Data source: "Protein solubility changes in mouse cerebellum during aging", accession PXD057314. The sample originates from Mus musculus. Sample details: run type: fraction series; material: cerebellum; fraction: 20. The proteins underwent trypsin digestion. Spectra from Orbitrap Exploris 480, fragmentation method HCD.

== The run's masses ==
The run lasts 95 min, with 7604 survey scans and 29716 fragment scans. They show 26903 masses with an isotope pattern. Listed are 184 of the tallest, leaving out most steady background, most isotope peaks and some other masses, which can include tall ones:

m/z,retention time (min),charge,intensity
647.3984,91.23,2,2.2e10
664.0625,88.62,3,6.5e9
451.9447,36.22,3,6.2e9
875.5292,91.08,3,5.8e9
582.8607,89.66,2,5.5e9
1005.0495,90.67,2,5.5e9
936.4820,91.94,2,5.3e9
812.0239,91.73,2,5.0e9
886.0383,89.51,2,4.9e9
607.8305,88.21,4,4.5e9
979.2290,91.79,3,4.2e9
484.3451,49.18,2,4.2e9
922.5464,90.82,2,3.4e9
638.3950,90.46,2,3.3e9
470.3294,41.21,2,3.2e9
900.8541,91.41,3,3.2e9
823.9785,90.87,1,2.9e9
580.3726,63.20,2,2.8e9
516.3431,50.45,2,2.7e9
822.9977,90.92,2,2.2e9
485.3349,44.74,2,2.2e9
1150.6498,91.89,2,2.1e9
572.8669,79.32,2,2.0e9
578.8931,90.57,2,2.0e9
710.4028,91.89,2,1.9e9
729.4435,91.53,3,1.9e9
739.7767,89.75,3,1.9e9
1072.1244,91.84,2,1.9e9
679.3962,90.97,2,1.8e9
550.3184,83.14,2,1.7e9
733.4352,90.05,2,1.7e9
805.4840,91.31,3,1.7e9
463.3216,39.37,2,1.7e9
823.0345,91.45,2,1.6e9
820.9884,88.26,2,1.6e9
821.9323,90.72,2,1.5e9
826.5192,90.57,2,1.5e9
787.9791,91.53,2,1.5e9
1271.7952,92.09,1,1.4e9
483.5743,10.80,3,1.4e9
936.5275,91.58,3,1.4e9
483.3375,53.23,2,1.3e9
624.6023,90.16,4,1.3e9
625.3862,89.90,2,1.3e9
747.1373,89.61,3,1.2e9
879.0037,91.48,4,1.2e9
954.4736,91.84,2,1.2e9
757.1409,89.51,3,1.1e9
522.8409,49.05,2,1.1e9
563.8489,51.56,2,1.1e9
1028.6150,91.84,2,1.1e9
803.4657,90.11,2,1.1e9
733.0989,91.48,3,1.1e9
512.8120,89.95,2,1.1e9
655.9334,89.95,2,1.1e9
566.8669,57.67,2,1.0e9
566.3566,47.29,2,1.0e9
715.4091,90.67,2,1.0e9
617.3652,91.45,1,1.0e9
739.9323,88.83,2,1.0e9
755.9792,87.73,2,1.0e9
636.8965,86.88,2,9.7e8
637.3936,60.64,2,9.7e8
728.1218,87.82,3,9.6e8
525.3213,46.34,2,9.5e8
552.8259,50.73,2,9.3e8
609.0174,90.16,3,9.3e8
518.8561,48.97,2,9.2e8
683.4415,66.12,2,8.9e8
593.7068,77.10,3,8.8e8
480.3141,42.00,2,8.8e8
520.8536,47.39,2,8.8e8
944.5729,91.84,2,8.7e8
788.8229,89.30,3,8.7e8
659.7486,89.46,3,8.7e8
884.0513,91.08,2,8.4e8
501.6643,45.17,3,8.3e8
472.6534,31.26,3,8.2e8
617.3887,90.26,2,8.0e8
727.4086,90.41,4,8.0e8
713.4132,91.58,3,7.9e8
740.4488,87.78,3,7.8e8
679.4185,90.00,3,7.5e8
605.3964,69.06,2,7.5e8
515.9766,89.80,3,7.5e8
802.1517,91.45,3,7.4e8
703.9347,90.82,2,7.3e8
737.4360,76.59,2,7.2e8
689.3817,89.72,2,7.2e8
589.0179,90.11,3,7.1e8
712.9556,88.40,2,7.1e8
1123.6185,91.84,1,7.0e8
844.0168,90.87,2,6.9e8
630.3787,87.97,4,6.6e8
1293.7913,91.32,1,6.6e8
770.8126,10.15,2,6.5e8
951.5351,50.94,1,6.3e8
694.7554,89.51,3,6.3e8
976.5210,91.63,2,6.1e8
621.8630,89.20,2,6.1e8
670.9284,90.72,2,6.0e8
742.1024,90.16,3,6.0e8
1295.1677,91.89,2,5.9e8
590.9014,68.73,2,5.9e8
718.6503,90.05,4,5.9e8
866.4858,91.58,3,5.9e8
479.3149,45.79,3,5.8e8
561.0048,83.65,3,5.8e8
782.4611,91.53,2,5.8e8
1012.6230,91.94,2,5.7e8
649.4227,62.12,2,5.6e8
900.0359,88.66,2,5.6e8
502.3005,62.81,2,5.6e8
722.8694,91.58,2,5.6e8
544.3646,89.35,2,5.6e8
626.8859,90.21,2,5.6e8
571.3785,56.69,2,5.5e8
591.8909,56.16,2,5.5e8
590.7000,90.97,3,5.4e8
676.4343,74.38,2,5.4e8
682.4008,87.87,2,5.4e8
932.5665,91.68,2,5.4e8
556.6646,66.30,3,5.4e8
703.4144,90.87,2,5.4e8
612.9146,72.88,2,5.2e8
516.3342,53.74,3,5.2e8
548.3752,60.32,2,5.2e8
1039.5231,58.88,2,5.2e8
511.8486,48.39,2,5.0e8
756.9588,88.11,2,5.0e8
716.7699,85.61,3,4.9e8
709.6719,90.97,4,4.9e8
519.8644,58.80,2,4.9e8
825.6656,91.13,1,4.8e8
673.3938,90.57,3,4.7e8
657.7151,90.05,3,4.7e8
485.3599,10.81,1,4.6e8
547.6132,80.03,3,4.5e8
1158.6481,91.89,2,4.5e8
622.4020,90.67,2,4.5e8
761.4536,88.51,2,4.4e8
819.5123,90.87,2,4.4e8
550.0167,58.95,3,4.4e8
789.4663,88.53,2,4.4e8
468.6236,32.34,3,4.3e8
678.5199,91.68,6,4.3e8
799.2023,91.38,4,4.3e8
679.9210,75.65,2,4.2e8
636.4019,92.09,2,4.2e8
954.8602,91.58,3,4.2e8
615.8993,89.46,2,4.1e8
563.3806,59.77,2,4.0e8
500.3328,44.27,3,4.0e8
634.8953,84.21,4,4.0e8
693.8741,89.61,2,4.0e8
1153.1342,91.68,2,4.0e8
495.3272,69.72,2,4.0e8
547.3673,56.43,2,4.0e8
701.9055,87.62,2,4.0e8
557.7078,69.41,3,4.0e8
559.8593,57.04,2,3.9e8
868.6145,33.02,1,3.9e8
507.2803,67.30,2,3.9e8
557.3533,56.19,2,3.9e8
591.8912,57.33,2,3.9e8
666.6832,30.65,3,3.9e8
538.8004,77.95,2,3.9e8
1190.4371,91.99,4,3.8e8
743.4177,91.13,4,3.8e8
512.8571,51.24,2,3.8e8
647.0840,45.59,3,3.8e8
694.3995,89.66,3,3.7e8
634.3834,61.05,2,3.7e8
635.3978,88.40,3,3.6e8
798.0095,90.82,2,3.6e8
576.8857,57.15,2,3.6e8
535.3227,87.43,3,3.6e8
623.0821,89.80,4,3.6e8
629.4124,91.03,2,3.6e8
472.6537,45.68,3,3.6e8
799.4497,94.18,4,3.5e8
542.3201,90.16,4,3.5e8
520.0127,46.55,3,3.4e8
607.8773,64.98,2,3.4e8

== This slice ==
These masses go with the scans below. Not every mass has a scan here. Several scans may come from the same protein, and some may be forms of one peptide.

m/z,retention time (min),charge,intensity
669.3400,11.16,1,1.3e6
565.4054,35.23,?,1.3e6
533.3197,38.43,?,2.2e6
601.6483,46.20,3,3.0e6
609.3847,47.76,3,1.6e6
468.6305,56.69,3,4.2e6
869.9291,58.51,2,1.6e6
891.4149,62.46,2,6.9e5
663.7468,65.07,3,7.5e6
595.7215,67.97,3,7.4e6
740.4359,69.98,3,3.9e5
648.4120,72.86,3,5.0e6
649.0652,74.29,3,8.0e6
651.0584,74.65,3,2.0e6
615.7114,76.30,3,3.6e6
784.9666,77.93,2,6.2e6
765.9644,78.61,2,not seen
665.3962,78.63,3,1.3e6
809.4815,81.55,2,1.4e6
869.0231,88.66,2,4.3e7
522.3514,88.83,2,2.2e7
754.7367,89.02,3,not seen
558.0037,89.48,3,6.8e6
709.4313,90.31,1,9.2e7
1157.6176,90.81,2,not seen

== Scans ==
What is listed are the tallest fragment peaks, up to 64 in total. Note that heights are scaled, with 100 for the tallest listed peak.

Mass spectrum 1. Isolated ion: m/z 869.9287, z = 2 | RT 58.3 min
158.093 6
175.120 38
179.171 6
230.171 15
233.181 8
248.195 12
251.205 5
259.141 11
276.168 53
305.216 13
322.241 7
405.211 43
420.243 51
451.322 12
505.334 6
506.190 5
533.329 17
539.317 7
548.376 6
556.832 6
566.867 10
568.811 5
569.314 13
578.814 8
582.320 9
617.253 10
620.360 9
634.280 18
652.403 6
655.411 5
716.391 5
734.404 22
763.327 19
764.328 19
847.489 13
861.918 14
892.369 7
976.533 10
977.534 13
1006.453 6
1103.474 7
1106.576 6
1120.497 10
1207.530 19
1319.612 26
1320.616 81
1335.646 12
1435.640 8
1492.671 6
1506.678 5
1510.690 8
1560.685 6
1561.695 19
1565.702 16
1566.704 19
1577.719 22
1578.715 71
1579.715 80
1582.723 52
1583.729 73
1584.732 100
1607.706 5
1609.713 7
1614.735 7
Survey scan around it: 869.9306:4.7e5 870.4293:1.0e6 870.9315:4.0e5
Assignment: (tmtpro)-DISNLEENDETR
Conf.: firm
Protein: Sodium-dependent neutral amino acid transporter SLC6A17 (Slc6a17, Q8BJI1)
Marked peaks: 158.093: y_1-NH3 | 175.120: y_1 | 259.141: y_2-NH3 | 276.168: y_2 | 305.216: intact tag | 405.211: y_3 | 420.243: b_1 | 505.334: a_2 | 533.329: b_2 | 617.253: y_5-NH3 | 620.360: b_3 | 634.280: y_5 | 716.391: b_4-H2O | 734.404: b_4 | 763.327: y_6 | 847.489: b_5 | 892.369: y_7 | 976.533: b_6 | 1319.612: y_11

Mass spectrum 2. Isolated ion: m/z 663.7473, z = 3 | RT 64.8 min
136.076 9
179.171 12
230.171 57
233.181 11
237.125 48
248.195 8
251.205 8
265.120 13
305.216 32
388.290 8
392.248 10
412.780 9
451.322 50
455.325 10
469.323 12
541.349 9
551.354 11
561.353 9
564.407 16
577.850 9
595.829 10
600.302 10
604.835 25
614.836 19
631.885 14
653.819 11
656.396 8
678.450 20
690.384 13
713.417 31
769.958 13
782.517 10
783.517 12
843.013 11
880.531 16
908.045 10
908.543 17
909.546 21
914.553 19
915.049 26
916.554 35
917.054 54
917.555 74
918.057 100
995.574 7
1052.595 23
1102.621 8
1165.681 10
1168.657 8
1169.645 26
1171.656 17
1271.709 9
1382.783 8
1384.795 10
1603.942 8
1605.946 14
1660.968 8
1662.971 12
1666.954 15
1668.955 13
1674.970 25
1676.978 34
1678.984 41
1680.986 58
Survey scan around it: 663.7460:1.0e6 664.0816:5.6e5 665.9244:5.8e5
Assignment: (tmtpro)-SK(tmtpro)IGSTENLK(tmtpro)
Conf.: firm
Protein: Microtubule-associated protein tau (Mapt, P10637)
Marked peaks: 305.216: intact tag | 392.248: b_1 | 412.780: b_2 2+ | 451.322: y_1 | 469.323: b_3 2+ | 541.349: b_5 2+ | 564.407: y_2 | 656.396: b_7 2+ | 678.450: y_3 | 713.417: b_8 2+ | 769.958: b_9 2+ | 908.543: y_5 | 995.574: y_6 | 1052.595: y_7 | 1165.681: y_8

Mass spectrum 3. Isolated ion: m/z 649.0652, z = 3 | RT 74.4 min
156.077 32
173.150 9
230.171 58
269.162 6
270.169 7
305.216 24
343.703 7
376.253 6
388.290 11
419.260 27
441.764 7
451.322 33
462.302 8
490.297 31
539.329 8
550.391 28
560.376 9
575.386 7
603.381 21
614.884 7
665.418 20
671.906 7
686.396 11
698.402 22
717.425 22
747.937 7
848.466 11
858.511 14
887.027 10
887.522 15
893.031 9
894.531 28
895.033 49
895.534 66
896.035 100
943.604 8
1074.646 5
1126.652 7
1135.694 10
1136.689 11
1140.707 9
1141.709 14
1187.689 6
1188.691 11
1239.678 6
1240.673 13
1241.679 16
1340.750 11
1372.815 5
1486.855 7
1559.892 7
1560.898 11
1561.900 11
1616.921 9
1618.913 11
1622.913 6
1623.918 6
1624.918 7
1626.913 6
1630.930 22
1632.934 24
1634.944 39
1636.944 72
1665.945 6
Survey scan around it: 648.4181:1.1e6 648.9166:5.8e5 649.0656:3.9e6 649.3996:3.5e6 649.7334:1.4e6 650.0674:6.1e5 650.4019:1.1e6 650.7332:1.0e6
Assignment: (tmtpro)-NAINMK(tmtpro)DVK(tmtpro)
Conf.: firm
Protein: Synaptotagmin-1 (Syt1, P46096)
Marked peaks: 305.216: intact tag | 419.260: b_1 | 451.322: y_1 | 462.302: a_2 | 490.297: b_2 | 550.391: y_2 | 575.386: a_3 | 603.381: b_3 | 614.884: y_5 2+ | 665.418: y_3 | 671.906: y_6 2+ | 698.402: b_7 2+ | 717.425: b_4 | 747.937: b_8 2+ | 848.466: b_5

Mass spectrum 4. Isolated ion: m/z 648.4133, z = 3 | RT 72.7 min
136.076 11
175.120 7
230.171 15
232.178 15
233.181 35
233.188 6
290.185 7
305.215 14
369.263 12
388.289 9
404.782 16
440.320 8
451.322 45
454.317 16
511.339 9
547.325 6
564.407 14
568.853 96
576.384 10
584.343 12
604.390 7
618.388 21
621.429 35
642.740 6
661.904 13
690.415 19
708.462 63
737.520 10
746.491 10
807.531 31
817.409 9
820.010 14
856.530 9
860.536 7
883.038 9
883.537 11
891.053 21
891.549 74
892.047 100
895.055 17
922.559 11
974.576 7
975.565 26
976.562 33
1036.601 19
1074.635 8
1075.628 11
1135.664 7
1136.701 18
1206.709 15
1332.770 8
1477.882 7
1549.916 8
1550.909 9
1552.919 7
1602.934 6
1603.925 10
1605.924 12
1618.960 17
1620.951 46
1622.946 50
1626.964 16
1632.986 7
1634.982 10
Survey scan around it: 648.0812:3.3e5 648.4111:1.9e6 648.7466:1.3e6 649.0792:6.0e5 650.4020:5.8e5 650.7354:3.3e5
Assignment: (tmtpro)-K(tmtpro)AVNDVSGLK(tmtpro)
Conf.: firm
Protein: Probable rRNA-processing protein EBP2 (Ebna1bp2, Q9D903)
Marked peaks: 305.215: intact tag | 369.263: b_1 2+ | 404.782: b_2 2+ | 451.322: y_1 | 454.317: b_3 2+ | 511.339: b_4 2+ | 564.407: y_2 | 568.853: b_5 2+ | 618.388: b_6 2+ | 621.429: y_3 | 642.740: parent-NH3 3+ | 661.904: b_7 2+ | 690.415: b_8 2+ | 708.462: y_4 | 737.520: b_1 | 807.531: y_5 | 922.559: y_6 | 1036.601: y_7 | 1135.664: y_8 | 1136.701: b_5 | 1206.709: y_9

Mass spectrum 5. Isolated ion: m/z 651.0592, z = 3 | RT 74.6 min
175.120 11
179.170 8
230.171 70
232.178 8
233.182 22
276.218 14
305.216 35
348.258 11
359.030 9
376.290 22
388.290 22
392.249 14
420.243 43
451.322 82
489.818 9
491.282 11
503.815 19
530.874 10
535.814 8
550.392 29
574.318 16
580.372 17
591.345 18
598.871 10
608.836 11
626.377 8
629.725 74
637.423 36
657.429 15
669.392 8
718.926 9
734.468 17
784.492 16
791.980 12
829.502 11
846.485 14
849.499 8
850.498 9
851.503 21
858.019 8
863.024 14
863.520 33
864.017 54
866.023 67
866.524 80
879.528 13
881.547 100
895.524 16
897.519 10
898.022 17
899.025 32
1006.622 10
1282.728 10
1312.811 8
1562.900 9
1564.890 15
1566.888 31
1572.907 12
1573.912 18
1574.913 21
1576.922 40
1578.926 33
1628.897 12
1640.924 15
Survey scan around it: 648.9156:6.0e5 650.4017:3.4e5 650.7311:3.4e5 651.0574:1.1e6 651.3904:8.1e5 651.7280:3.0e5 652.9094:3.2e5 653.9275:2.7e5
Assignment: (tmtpro)-DAM(ox)K(tmtpro)PFSVK(tmtpro)
Conf.: firm
Protein: Cysteine--tRNA ligase, cytoplasmic (Cars1, Q9ER72)
Marked peaks: 305.216: intact tag | 392.249: a_1 | 420.243: b_1 | 451.322: y_1 | 491.282: b_2 | 535.814: b_4 2+ | 550.392: y_2 | 574.318: b_3-CH4SO | 629.725: parent-CH4SO 3+ | 637.423: y_3 | 657.429: y_6 2+ | 784.492: y_4 | 881.547: y_5 | 1006.622: b_4-CH4SO

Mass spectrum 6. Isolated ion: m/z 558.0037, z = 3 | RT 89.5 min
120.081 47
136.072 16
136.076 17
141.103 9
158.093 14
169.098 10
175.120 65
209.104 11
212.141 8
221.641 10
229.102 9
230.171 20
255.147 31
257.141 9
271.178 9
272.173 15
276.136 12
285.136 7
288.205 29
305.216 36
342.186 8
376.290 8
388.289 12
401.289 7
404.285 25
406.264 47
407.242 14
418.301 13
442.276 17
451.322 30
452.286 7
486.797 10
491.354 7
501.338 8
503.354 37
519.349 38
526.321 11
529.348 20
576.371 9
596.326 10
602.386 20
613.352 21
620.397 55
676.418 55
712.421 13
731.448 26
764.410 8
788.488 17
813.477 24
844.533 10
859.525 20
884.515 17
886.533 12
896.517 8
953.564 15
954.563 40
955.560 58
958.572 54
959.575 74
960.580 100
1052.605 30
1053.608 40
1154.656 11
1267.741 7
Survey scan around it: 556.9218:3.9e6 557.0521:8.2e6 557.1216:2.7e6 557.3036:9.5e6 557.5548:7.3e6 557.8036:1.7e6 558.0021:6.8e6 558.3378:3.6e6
Assignment: (tmtpro)-TITPAAHFQLLR
Conf.: firm
Protein: E1A-binding protein p400 (Ep400, Q8CHI8)
Marked peaks: 120.081: immonium F | 141.103: internal PA-CO | 158.093: y_1-NH3 | 169.098: internal PA | 175.120: y_1 | 209.104: internal AH | 257.141: internal HF-CO | 271.178: y_2-NH3 | 276.136: internal FQ | 285.136: internal HF | 288.205: y_2 | 305.216: intact tag | 401.289: y_3 | 406.264: b_1 | 407.242: y_6 2+ | 491.354: a_2 | 501.338: b_2-H2O | 519.349: b_2 | 529.348: y_4 | 602.386: b_3-H2O | 620.397: b_3 | 676.418: y_5 | 788.488: b_5 | 813.477: y_6 | 859.525: b_6 | 884.515: y_7 | 955.560: y_8 | 1052.605: y_9

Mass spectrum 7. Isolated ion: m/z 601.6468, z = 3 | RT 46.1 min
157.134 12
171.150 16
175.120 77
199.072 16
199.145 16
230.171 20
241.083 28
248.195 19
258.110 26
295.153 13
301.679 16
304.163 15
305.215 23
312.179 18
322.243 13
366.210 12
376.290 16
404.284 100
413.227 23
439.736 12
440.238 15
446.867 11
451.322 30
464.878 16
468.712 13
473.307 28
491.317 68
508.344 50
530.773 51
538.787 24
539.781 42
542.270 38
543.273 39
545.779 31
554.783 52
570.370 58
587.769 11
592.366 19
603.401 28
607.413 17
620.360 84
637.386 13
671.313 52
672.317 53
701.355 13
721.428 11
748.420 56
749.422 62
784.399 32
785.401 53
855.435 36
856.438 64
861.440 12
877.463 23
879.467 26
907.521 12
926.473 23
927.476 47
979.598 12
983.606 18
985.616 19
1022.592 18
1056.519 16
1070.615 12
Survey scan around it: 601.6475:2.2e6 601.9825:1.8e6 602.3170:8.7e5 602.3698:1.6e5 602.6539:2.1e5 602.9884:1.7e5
Assignment: (tmtpro)-VSEQEAALEETHR
Conf.: firm
Protein: Dystrophin (Dmd, P11531)
Marked peaks: 175.120: y_1 | 295.153: y_2-NH3 | 305.215: intact tag | 312.179: y_2 | 376.290: a_1 | 404.284: b_1 | 413.227: y_3 | 473.307: b_2-H2O | 491.317: b_2 | 542.270: y_4 | 592.366: a_3 | 620.360: b_3 | 671.313: y_5 | 748.420: b_4 | 784.399: y_6 | 855.435: y_7 | 877.463: b_5 | 926.473: y_8

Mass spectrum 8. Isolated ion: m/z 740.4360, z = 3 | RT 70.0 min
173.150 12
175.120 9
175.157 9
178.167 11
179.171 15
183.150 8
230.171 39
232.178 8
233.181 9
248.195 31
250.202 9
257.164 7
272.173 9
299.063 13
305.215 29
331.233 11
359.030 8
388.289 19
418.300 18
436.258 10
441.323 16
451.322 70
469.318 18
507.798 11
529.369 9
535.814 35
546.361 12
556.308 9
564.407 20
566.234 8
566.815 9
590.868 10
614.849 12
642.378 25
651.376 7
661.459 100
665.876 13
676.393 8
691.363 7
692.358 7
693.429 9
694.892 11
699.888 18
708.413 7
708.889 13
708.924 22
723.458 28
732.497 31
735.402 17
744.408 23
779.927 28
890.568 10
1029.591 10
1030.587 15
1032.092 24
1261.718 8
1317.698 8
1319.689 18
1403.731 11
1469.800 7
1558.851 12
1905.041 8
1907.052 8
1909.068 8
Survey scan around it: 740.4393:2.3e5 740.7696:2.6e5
Assignment: (tmtpro)-MK(tmtpro)SDASTSAAPLK(tmtpro)
Conf.: firm
Protein: Peroxisome assembly protein 26 (Pex26, Q8BGI5)
Marked peaks: 305.215: intact tag | 331.233: y_3 2+ | 436.258: b_1 | 451.322: y_1 | 535.814: b_4 2+ | 564.407: y_2 | 614.849: b_6 2+ | 661.459: y_3 | 699.888: b_8-H2O 2+ | 708.889: b_8 2+ | 732.497: y_4 | 735.402: b_9-H2O 2+ | 744.408: b_9 2+ | 779.927: b_10 2+ | 890.568: y_6 | 1469.800: b_9-H2O | 1558.851: b_10

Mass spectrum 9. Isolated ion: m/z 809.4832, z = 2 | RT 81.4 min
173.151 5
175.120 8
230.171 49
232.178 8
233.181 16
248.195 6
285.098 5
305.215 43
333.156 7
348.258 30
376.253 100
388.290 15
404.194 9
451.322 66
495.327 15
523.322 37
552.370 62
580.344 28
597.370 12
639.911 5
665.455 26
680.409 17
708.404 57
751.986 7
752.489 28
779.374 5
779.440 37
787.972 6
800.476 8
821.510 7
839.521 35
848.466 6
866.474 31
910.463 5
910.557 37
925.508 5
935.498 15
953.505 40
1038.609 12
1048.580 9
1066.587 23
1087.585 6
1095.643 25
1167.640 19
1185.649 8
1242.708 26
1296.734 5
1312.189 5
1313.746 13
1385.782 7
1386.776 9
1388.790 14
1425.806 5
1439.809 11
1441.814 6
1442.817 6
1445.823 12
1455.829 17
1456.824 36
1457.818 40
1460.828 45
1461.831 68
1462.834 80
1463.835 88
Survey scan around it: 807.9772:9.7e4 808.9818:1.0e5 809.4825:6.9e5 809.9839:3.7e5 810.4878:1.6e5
Assignment: (tmtpro)-AFGQASSLTK(tmtpro)
Conf.: firm
Protein: Zinc finger protein 358 (Zfp358, E9Q8M1)
Marked peaks: 305.215: intact tag | 333.156: internal FGQ | 348.258: a_1 | 376.253: b_1 | 404.194: internal FGQA | 451.322: y_1 | 495.327: a_2 | 523.322: b_2 | 552.370: y_2 | 580.344: b_3 | 665.455: y_3 | 680.409: a_4 | 708.404: b_4 | 752.489: y_4 | 779.440: b_5 | 800.476: parent-H2O 2+ | 821.510: y_5-H2O | 839.521: y_5 | 848.466: b_6-H2O | 866.474: b_6 | 910.557: y_6 | 925.508: a_7 | 935.498: b_7-H2O | 953.505: b_7 | 1038.609: y_7 | 1048.580: b_8-H2O | 1066.587: b_8 | 1095.643: y_8 | 1167.640: b_9 | 1242.708: y_9

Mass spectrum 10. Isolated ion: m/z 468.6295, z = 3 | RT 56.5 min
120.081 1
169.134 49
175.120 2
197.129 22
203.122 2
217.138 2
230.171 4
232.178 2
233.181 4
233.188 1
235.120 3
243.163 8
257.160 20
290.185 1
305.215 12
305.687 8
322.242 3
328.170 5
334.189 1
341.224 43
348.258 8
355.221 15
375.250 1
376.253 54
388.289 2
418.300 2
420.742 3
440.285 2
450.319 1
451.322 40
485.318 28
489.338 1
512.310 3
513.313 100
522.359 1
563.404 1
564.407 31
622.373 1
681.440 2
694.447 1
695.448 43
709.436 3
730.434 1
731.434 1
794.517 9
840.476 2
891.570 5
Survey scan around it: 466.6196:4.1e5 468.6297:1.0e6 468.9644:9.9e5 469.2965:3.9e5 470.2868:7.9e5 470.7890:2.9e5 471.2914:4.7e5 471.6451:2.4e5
Assignment: (tmtpro)-AHPVMLK(tmtpro)
Conf.: firm
Protein: General transcription factor IIH subunit 4 (Gtf2h4, O70422)
Marked peaks: 169.134: internal PV-CO | 197.129: internal PV | 235.120: internal HP | 257.160: b_2 2+ | 305.215: intact tag | 305.687: b_3 2+ | 328.170: internal PVM | 334.189: internal HPV | 348.258: a_1 | 355.221: b_4 2+ | 376.253: b_1 | 420.742: b_5 2+ | 451.322: y_1 | 485.318: a_2 | 513.313: b_2 | 564.407: y_2 | 681.440: a_4 | 695.448: y_3 | 709.436: b_4 | 794.517: y_4 | 840.476: b_5 | 891.570: y_5

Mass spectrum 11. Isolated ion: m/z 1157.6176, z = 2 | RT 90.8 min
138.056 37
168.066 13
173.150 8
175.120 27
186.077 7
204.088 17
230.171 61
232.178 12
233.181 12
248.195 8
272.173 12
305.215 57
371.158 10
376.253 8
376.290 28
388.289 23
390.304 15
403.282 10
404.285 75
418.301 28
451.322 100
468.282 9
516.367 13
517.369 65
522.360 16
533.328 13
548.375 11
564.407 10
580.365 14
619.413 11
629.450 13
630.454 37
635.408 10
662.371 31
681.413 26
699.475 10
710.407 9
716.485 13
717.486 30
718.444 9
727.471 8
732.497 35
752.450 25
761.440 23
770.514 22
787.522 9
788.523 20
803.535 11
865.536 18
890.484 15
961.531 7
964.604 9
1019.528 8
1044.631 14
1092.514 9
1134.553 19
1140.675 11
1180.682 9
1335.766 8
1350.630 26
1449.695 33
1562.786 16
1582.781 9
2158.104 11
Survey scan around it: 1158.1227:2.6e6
Assignment: (tmtpro)-VEEVEEDSEVLATEK(tmtpro)
Conf.: firm
Protein: A-kinase anchor protein 12 (Akap12, Q9WTQ5)
Marked peaks: 305.215: intact tag | 376.290: a_1 | 404.285: b_1 | 451.322: y_1 | 533.328: b_2 | 580.365: y_2 | 662.371: b_3 | 681.413: y_3 | 752.450: y_4 | 761.440: b_4 | 865.536: y_5 | 890.484: b_5 | 964.604: y_6 | 1019.528: b_6 | 1134.553: b_7 | 1180.682: y_8 | 1350.630: b_9 | 1449.695: b_10 | 1562.786: b_11

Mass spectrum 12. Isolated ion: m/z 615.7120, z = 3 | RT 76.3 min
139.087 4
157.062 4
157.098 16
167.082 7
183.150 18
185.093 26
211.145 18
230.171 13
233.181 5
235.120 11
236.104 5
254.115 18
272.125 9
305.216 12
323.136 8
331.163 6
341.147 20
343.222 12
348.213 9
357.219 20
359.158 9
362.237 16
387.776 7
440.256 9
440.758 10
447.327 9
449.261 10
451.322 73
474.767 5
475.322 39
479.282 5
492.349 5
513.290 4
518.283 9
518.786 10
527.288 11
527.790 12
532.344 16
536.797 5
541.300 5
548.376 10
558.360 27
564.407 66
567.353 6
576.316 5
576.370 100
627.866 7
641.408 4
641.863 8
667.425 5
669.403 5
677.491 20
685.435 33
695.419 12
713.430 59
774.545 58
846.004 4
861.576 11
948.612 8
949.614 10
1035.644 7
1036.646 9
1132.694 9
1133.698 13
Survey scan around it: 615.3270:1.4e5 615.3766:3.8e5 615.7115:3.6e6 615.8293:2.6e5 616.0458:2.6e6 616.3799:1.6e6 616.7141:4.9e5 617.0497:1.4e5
Assignment: (tmtpro)-GLTHPSSSPLLK(tmtpro)
Conf.: firm
Protein: Protein Wiz (Wiz, O88286)
Marked peaks: 157.098: internal PS-CO | 167.082: internal PS-H2O | 183.150: internal PL-CO | 185.093: internal PS | 211.145: internal PL | 235.120: internal HP | 254.115: internal PSS-H2O | 272.125: internal PSS | 305.216: intact tag | 348.213: b_4-H2O 2+ | 357.219: b_4 2+ | 359.158: internal PSSS | 362.237: b_1 | 387.776: y_4 2+ | 440.256: b_6-H2O 2+ | 440.758: b_6-H2O 2+ 13C | 447.327: a_2 | 449.261: b_6 2+ | 451.322: y_1 | 475.322: b_2 | 527.288: b_8-H2O 2+ | 527.790: b_8-H2O 2+ 13C | 548.376: a_3 | 558.360: b_3-H2O | 564.407: y_2 | 576.370: b_3 | 677.491: y_3 | 685.435: a_4 | 695.419: b_4-H2O | 713.430: b_4 | 774.545: y_4 | 861.576: y_5 | 948.612: y_6 | 1035.644: y_7 | 1036.646: y_7 13C | 1132.694: y_8

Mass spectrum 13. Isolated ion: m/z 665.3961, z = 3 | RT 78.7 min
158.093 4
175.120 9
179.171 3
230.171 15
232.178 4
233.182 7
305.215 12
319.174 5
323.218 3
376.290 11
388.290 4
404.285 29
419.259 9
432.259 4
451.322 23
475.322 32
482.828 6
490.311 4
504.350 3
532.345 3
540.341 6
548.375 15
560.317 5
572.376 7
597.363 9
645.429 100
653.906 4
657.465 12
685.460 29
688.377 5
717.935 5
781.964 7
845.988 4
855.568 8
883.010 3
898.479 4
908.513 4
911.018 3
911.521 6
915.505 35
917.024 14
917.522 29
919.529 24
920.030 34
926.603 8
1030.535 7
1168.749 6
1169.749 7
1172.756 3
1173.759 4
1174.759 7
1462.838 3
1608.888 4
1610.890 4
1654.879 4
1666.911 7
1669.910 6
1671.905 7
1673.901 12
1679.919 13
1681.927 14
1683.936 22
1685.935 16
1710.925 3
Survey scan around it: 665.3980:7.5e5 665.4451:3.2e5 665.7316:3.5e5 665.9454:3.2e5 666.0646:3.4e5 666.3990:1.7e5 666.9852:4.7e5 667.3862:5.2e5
Assignment: (tmtpro)-NIK(tmtpro)DNLQQISGR
Conf.: firm
Protein: Dystrophin (Dmd, P11531)
Marked peaks: 158.093: y_1-NH3 | 175.120: y_1 | 305.215: intact tag | 319.174: y_3 | 419.259: b_1 | 432.259: y_4 | 482.828: b_3 2+ | 504.350: a_2 | 532.345: b_2 | 540.341: b_4 2+ | 560.317: y_5 | 597.363: b_5 2+ | 653.906: b_6 2+ | 688.377: y_6 | 717.935: b_7 2+ | 781.964: b_8 2+ | 898.479: y_8-NH3 | 915.505: y_8 | 1030.535: y_9 | 1462.838: y_10

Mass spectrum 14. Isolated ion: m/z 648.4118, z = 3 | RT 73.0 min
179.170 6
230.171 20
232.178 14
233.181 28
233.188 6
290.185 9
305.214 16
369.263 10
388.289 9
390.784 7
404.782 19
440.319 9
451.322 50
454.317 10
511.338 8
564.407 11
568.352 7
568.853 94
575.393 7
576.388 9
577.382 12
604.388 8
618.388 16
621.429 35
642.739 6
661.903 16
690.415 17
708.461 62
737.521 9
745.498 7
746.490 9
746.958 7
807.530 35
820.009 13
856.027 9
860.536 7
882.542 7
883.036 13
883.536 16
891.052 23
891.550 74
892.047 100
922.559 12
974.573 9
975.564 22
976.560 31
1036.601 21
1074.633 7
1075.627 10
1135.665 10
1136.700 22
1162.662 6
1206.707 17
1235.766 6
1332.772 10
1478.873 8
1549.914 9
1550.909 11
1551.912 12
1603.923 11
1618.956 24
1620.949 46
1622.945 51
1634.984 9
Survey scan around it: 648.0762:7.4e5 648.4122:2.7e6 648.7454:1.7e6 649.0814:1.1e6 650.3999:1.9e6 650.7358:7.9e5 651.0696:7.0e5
The same precursor as scan 4 and at about the same time. The peaks in common include scan 4's y_2, y_3, y_4, y_5, y_6, y_7, y_8 and y_9.
Assignment: (tmtpro)-K(tmtpro)AVNDVSGLK(tmtpro)
Conf.: firm
Protein: Probable rRNA-processing protein EBP2 (Ebna1bp2, Q9D903)
Marked peaks: 305.214: intact tag | 369.263: b_1 2+ | 404.782: b_2 2+ | 451.322: y_1 | 454.317: b_3 2+ | 511.338: b_4 2+ | 564.407: y_2 | 568.853: b_5 2+ | 618.388: b_6 2+ | 621.429: y_3 | 642.739: parent-NH3 3+ | 661.903: b_7 2+ | 690.415: b_8 2+ | 708.461: y_4 | 737.521: b_1 | 746.958: b_9 2+ | 807.530: y_5 | 922.559: y_6 | 1036.601: y_7 | 1135.665: y_8 | 1136.700: b_5 | 1206.707: y_9 | 1235.766: b_6

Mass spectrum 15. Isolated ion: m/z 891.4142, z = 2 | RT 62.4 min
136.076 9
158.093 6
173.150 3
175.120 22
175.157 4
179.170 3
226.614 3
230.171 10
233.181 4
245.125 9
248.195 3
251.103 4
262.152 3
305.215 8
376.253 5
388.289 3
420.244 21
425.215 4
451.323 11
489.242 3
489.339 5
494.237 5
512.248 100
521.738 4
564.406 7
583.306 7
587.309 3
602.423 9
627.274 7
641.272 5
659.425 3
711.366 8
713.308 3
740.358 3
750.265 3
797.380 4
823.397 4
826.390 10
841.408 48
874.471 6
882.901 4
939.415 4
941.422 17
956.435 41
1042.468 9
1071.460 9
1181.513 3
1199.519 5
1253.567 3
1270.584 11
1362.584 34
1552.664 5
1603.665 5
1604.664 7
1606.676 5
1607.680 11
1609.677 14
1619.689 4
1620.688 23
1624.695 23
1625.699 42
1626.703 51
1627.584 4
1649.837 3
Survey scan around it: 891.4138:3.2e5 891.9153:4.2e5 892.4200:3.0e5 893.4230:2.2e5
Assignment: (tmtpro)-DYQDDTLDSYSR
Conf.: firm
Protein: YLP motif-containing protein 1 (Ylpm1, D3YWX2)
Marked peaks: 136.076: immonium Y | 158.093: y_1-NH3 | 175.120: y_1 | 245.125: y_2-NH3 | 251.103: internal SY | 262.152: y_2 | 305.215: intact tag | 420.244: b_1 | 425.215: y_3 | 494.237: y_4-H2O | 512.248: y_4 | 583.306: b_2 | 627.274: y_5 | 711.366: b_3 | 740.358: y_6 | 823.397: y_7-H2O | 826.390: b_4 | 841.408: y_7 | 882.901: parent-NH3 2+ | 939.415: y_8-NH3 | 941.422: b_5 | 956.435: y_8 | 1042.468: b_6 | 1071.460: y_9 | 1181.513: y_10-H2O | 1199.519: y_10 | 1253.567: b_8-NH3 | 1270.584: b_8 | 1362.584: y_11

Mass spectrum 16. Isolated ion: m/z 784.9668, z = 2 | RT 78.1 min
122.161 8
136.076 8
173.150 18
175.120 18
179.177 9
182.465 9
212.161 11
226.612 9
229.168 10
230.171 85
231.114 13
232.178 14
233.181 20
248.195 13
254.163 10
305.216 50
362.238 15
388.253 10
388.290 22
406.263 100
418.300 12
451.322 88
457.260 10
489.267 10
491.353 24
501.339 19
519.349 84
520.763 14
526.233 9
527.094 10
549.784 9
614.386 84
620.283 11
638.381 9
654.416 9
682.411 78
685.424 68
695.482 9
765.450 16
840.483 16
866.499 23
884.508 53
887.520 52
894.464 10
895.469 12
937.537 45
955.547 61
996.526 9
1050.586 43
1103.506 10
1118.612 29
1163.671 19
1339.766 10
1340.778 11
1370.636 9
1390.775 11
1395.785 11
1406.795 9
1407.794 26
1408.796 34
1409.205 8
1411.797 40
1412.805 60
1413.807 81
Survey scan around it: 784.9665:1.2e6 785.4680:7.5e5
Assignment: (tmtpro)-TIYTTAYK(tmtpro)
Conf.: firm
Protein: Dedicator of cytokinesis protein 1 (Dock1, Q8BUR4)
Marked peaks: 136.076: immonium Y | 305.216: intact tag | 406.263: b_1 | 451.322: y_1 | 491.353: a_2 | 501.339: b_2-H2O | 519.349: b_2 | 614.386: y_2 | 654.416: a_3 | 682.411: b_3 | 685.424: y_3 | 765.450: b_4-H2O | 866.499: b_5-H2O | 884.508: b_5 | 887.520: y_5 | 937.537: b_6-H2O | 955.547: b_6 | 1050.586: y_6 | 1118.612: b_7 | 1163.671: y_7

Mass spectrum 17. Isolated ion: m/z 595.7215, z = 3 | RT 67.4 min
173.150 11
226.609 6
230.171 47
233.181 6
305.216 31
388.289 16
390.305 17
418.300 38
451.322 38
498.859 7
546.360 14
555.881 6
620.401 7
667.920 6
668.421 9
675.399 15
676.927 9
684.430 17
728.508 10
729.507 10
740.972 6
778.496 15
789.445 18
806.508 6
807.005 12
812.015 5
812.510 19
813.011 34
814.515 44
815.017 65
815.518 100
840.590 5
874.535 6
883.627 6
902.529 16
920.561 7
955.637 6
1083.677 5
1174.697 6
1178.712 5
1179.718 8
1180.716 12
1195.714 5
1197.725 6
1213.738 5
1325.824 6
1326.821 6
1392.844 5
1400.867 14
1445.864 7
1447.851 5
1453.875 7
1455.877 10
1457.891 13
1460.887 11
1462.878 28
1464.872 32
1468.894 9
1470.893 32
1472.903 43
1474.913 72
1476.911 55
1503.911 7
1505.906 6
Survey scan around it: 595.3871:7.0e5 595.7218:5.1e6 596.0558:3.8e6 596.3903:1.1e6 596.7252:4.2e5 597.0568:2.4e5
Assignment: (tmtpro)-LQENLK(tmtpro)K(tmtpro)
Conf.: fair
Other candidates: (tmtpro)-IQENLK(tmtpro)K(tmtpro) - speculative
The sequence fits with Ile and with Leu.
Protein: (E3-independent) E2 ubiquitin-conjugating enzyme UBE2O (Ube2o, Q6ZPJ3) (or a close relative)
Marked peaks for the leading candidate: 305.216: intact tag | 390.305: a_1 | 418.300: b_1 | 451.322: y_1 | 498.859: y_3 2+ | 546.360: b_2 | 555.881: y_4 2+ | 620.401: y_5 2+ | 667.920: b_6 2+ | 668.421: b_6 2+ 13C | 675.399: b_3 | 684.430: y_6 2+ | 789.445: b_4 | 874.535: a_5 | 883.627: y_2 | 902.529: b_5

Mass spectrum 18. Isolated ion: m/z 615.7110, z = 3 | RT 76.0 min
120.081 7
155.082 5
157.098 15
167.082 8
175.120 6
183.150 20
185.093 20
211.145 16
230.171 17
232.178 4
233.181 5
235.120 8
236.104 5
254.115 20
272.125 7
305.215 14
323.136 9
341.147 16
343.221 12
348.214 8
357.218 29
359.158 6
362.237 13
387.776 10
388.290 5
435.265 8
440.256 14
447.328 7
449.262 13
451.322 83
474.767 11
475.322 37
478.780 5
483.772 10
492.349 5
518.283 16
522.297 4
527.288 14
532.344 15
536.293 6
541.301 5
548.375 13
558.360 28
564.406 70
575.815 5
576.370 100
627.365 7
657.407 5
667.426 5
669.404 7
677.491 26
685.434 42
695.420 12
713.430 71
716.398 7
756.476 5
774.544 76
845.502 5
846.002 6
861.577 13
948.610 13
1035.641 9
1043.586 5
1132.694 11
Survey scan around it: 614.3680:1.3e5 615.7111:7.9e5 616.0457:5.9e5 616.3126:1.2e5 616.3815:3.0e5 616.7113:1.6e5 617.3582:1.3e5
The same precursor as scan 12 and at about the same time. Shared peaks include that scan's y_2, y_3, y_4, y_4 2+, y_5, y_6, y_7 and y_8.
Assignment: (tmtpro)-GLTHPSSSPLLK(tmtpro)
Conf.: firm
Protein: Protein Wiz (Wiz, O88286)
Marked peaks: 157.098: internal PS-CO | 167.082: internal PS-H2O | 183.150: internal PL-CO | 185.093: internal PS | 211.145: internal PL | 235.120: internal HP | 254.115: internal PSS-H2O | 272.125: internal PSS | 305.215: intact tag | 348.214: b_4-H2O 2+ | 357.218: b_4 2+ | 359.158: internal PSSS | 362.237: b_1 | 387.776: y_4 2+ | 440.256: b_6-H2O 2+ | 447.328: a_2 | 449.262: b_6 2+ | 451.322: y_1 | 475.322: b_2 | 483.772: b_7-H2O 2+ | 527.288: b_8-H2O 2+ | 536.293: b_8 2+ | 548.375: a_3 | 558.360: b_3-H2O | 564.406: y_2 | 575.815: b_9-H2O 2+ | 576.370: b_3 | 677.491: y_3 | 685.434: a_4 | 695.420: b_4-H2O | 713.430: b_4 | 774.544: y_4 | 861.577: y_5 | 948.610: y_6 | 1035.641: y_7 | 1132.694: y_8

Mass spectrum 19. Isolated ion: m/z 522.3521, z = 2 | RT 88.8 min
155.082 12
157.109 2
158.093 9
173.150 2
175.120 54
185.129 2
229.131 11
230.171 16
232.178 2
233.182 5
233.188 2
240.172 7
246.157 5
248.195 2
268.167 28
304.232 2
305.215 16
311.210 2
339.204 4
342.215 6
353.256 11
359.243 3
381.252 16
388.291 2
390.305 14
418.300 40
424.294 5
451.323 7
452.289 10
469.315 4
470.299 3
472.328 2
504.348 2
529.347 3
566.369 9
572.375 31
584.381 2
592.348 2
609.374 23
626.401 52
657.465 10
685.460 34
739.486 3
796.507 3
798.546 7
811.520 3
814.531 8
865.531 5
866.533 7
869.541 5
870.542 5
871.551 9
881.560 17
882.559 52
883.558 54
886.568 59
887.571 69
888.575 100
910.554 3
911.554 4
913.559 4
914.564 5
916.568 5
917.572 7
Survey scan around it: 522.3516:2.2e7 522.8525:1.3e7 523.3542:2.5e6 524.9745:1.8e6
Assignment: (tmtpro)-LPGIIAR
Conf.: tentative
Other candidates: (tmtpro)-LPGILAR - tentative
The sequence fits with Ile and with Leu.
Protein: Histamine N-methyltransferase (Hnmt, Q91VF2) (or a close relative)
Marked peaks for the leading candidate: 157.109: y_1-H2O | 158.093: y_1-NH3 | 175.120: y_1 | 229.131: y_2-NH3 | 246.157: y_2 | 268.167: internal PGI | 305.215: intact tag | 342.215: y_3-NH3 | 359.243: y_3 | 381.252: internal PGII | 390.305: a_1 | 418.300: b_1 | 452.289: internal PGIIA | 472.328: y_4 | 529.347: y_5 | 572.375: b_3 | 609.374: y_6-NH3 | 626.401: y_6 | 657.465: a_4 | 685.460: b_4 | 798.546: b_5

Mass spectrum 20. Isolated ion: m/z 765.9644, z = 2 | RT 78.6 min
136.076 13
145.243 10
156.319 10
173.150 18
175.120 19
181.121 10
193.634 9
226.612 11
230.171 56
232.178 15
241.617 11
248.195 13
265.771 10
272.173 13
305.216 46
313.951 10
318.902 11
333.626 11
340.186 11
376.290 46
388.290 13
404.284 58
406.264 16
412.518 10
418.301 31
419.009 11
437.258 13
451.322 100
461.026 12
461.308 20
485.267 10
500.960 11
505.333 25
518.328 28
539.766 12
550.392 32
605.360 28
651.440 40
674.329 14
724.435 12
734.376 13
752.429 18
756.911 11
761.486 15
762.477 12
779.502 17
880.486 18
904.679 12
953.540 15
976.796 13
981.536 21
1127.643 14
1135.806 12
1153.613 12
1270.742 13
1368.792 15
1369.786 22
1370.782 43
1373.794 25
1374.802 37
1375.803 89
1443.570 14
Assignment: (tmtpro)-VNSFQTVK(tmtpro)
Conf.: firm
Protein: YLP motif-containing protein 1 (Ylpm1, D3YWX2)
Marked peaks: 305.216: intact tag | 376.290: a_1 | 404.284: b_1 | 451.322: y_1 | 518.328: b_2 | 550.392: y_2 | 605.360: b_3 | 651.440: y_3 | 724.435: a_4 | 752.429: b_4 | 761.486: y_4-H2O | 762.477: y_4-NH3 | 779.502: y_4 | 880.486: b_5 | 953.540: a_6 | 981.536: b_6 | 1127.643: y_7

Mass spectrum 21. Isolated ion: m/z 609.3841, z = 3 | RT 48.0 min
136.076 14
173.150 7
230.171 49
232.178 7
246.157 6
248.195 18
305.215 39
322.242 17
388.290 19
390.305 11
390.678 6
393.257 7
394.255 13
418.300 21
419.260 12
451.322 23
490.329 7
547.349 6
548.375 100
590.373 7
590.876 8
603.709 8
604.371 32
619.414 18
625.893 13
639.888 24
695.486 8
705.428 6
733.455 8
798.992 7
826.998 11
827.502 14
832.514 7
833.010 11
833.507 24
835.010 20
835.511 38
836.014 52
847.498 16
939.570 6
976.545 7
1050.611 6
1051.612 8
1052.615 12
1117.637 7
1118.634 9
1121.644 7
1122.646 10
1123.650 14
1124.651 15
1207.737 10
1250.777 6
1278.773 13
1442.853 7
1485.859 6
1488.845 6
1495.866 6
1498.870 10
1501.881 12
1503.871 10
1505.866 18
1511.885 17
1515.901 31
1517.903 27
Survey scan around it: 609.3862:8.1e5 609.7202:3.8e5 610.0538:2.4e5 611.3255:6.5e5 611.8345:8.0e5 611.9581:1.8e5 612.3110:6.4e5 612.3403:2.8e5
Assignment: (tmtpro)-LK(tmtpro)ENNAPK(tmtpro)
Conf.: firm
Protein: Mini-chromosome maintenance complex-binding protein (Mcmbp, Q8R3C0)
Marked peaks: 305.215: intact tag | 390.305: a_1 | 418.300: b_1 | 451.322: y_1 | 490.329: b_3 2+ | 547.349: b_4 2+ | 548.375: y_2 | 603.709: parent-NH3 3+ | 604.371: b_5 2+ | 619.414: y_3 | 639.888: b_6 2+ | 733.455: y_4 | 847.498: y_5 | 976.545: y_6 | 1207.737: b_5 | 1250.777: a_6 | 1278.773: b_6

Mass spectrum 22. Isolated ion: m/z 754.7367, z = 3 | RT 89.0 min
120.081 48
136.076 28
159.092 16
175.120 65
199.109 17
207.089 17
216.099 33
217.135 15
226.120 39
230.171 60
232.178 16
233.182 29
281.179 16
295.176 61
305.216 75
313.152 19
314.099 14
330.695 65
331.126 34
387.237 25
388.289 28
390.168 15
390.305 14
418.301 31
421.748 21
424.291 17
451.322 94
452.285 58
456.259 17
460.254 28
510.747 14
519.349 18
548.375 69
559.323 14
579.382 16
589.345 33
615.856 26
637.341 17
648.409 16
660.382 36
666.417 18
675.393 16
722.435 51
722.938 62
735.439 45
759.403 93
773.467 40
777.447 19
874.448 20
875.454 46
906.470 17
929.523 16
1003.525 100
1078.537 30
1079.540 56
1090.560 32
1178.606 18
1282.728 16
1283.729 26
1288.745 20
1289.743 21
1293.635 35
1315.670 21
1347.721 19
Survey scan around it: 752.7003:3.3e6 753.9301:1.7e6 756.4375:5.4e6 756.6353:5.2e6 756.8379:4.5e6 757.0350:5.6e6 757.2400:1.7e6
Assignment: (tmtpro)-FHALSSPQSPFPTTPTSR
Conf.: firm
Protein: Signal-induced proliferation-associated 1-like protein 1 (Sipa1l1, Q8C0T5)
Marked peaks: 120.081: immonium F | 175.120: y_1 | 295.176: b_2 2+ | 305.216: intact tag | 313.152: internal SPQ | 330.695: b_3 2+ | 387.237: b_4 2+ | 421.748: b_5-H2O 2+ | 424.291: a_1 | 452.285: b_1 | 460.254: y_4 | 589.345: b_2 | 660.382: b_3 | 759.403: y_7 | 773.467: b_4 | 906.470: y_8 | 929.523: b_6-H2O | 1003.525: y_9 | 1090.560: y_10 | 1315.670: y_12

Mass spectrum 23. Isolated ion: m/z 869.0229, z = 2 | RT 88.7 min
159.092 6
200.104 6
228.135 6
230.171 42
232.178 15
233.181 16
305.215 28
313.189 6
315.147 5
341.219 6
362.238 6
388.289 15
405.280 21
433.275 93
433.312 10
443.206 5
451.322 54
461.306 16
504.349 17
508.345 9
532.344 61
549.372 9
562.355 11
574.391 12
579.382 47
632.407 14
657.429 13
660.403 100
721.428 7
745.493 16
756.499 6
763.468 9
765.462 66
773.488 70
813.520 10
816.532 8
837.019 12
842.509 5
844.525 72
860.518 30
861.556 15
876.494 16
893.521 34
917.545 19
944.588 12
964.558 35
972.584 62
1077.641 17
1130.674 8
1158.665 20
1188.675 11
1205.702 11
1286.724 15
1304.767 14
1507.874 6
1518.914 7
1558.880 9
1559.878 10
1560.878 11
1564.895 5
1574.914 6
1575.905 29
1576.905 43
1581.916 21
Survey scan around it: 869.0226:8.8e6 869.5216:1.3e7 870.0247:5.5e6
Assignment: (tmtpro)-QVQLAQWQK(tmtpro)
Conf.: firm
Protein: Cytochrome c oxidase assembly factor 3 homolog, mitochondrial (Coa3, Q9D2R6)
Marked peaks: 159.092: immonium W | 200.104: internal AQ | 228.135: internal VQ | 305.215: intact tag | 313.189: internal QLA | 315.147: internal QW | 341.219: internal VQL | 405.280: a_1 | 433.275: b_1 | 433.312: y_1-H2O | 443.206: internal QWQ | 451.322: y_1 | 504.349: a_2 | 532.344: b_2 | 562.355: y_2-NH3 | 579.382: y_2 | 632.407: a_3 | 660.403: b_3 | 745.493: a_4 | 765.462: y_3 | 773.488: b_4 | 816.532: a_5 | 844.525: b_5 | 876.494: y_4-NH3 | 893.521: y_4 | 944.588: a_6 | 964.558: y_5 | 972.584: b_6 | 1077.641: y_6 | 1130.674: a_7 | 1158.665: b_7 | 1188.675: y_7-NH3 | 1205.702: y_7 | 1286.724: b_8 | 1304.767: y_8

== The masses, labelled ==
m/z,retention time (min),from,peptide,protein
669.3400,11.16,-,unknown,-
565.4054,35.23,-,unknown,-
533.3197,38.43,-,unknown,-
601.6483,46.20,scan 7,(tmtpro)-VSEQEAALEETHR,Dmd
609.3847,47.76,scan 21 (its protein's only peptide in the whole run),(tmtpro)-LK(tmtpro)ENNAPK(tmtpro),Mcmbp (rests on one peptide)
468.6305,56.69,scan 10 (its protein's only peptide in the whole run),(tmtpro)-AHPVMLK(tmtpro),Gtf2h4 (rests on one peptide)
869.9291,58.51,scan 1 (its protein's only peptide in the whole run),(tmtpro)-DISNLEENDETR,Slc6a17 (rests on one peptide)
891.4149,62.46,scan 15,(tmtpro)-DYQDDTLDSYSR,Ylpm1
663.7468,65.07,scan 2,(tmtpro)-SK(tmtpro)IGSTENLK(tmtpro),Mapt
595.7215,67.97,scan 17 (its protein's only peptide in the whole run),(tmtpro)-LQENLK(tmtpro)K(tmtpro) (I or L uncertain),Ube2o (or a close relative) (rests on one peptide)
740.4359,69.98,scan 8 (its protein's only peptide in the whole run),(tmtpro)-MK(tmtpro)SDASTSAAPLK(tmtpro),Pex26 (rests on one peptide)
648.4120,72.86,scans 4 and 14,(tmtpro)-K(tmtpro)AVNDVSGLK(tmtpro),Ebna1bp2
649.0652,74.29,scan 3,(tmtpro)-NAINMK(tmtpro)DVK(tmtpro),Syt1
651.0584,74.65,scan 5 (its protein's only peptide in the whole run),(tmtpro)-DAM(ox)K(tmtpro)PFSVK(tmtpro),Cars1 (rests on one peptide)
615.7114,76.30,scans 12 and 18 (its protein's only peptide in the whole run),(tmtpro)-GLTHPSSSPLLK(tmtpro),Wiz (rests on one peptide)
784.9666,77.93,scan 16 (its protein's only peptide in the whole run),(tmtpro)-TIYTTAYK(tmtpro),Dock1 (rests on one peptide)
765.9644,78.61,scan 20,(tmtpro)-VNSFQTVK(tmtpro),Ylpm1
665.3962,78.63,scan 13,(tmtpro)-NIK(tmtpro)DNLQQISGR,Dmd
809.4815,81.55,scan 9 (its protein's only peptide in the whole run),(tmtpro)-AFGQASSLTK(tmtpro),Zfp358 (rests on one peptide)
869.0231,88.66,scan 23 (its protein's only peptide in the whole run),(tmtpro)-QVQLAQWQK(tmtpro),Coa3 (rests on one peptide)
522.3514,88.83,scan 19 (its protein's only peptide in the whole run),(tmtpro)-LPGIIAR (I or L uncertain),Hnmt (or a close relative) (rests on one peptide)
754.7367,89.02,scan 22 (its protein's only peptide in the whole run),(tmtpro)-FHALSSPQSPFPTTPTSR,Sipa1l1 (rests on one peptide)
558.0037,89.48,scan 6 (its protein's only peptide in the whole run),(tmtpro)-TITPAAHFQLLR,Ep400 (rests on one peptide)
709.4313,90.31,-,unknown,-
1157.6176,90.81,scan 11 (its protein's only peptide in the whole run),(tmtpro)-VEEVEEDSEVLATEK(tmtpro),Akap12 (rests on one peptide)

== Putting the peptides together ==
- Scans 7 and 13: 2 peptides of Dystrophin (Dmd, P11531). These scans cover residues 2042-2053 and 2670-2682 of its 3678 residues.
- Scans 15 and 20: 2 peptides of YLP motif-containing protein 1 (Ylpm1, D3YWX2). These scans cover residues 511-518 and 1228-1239 of its 2139 residues.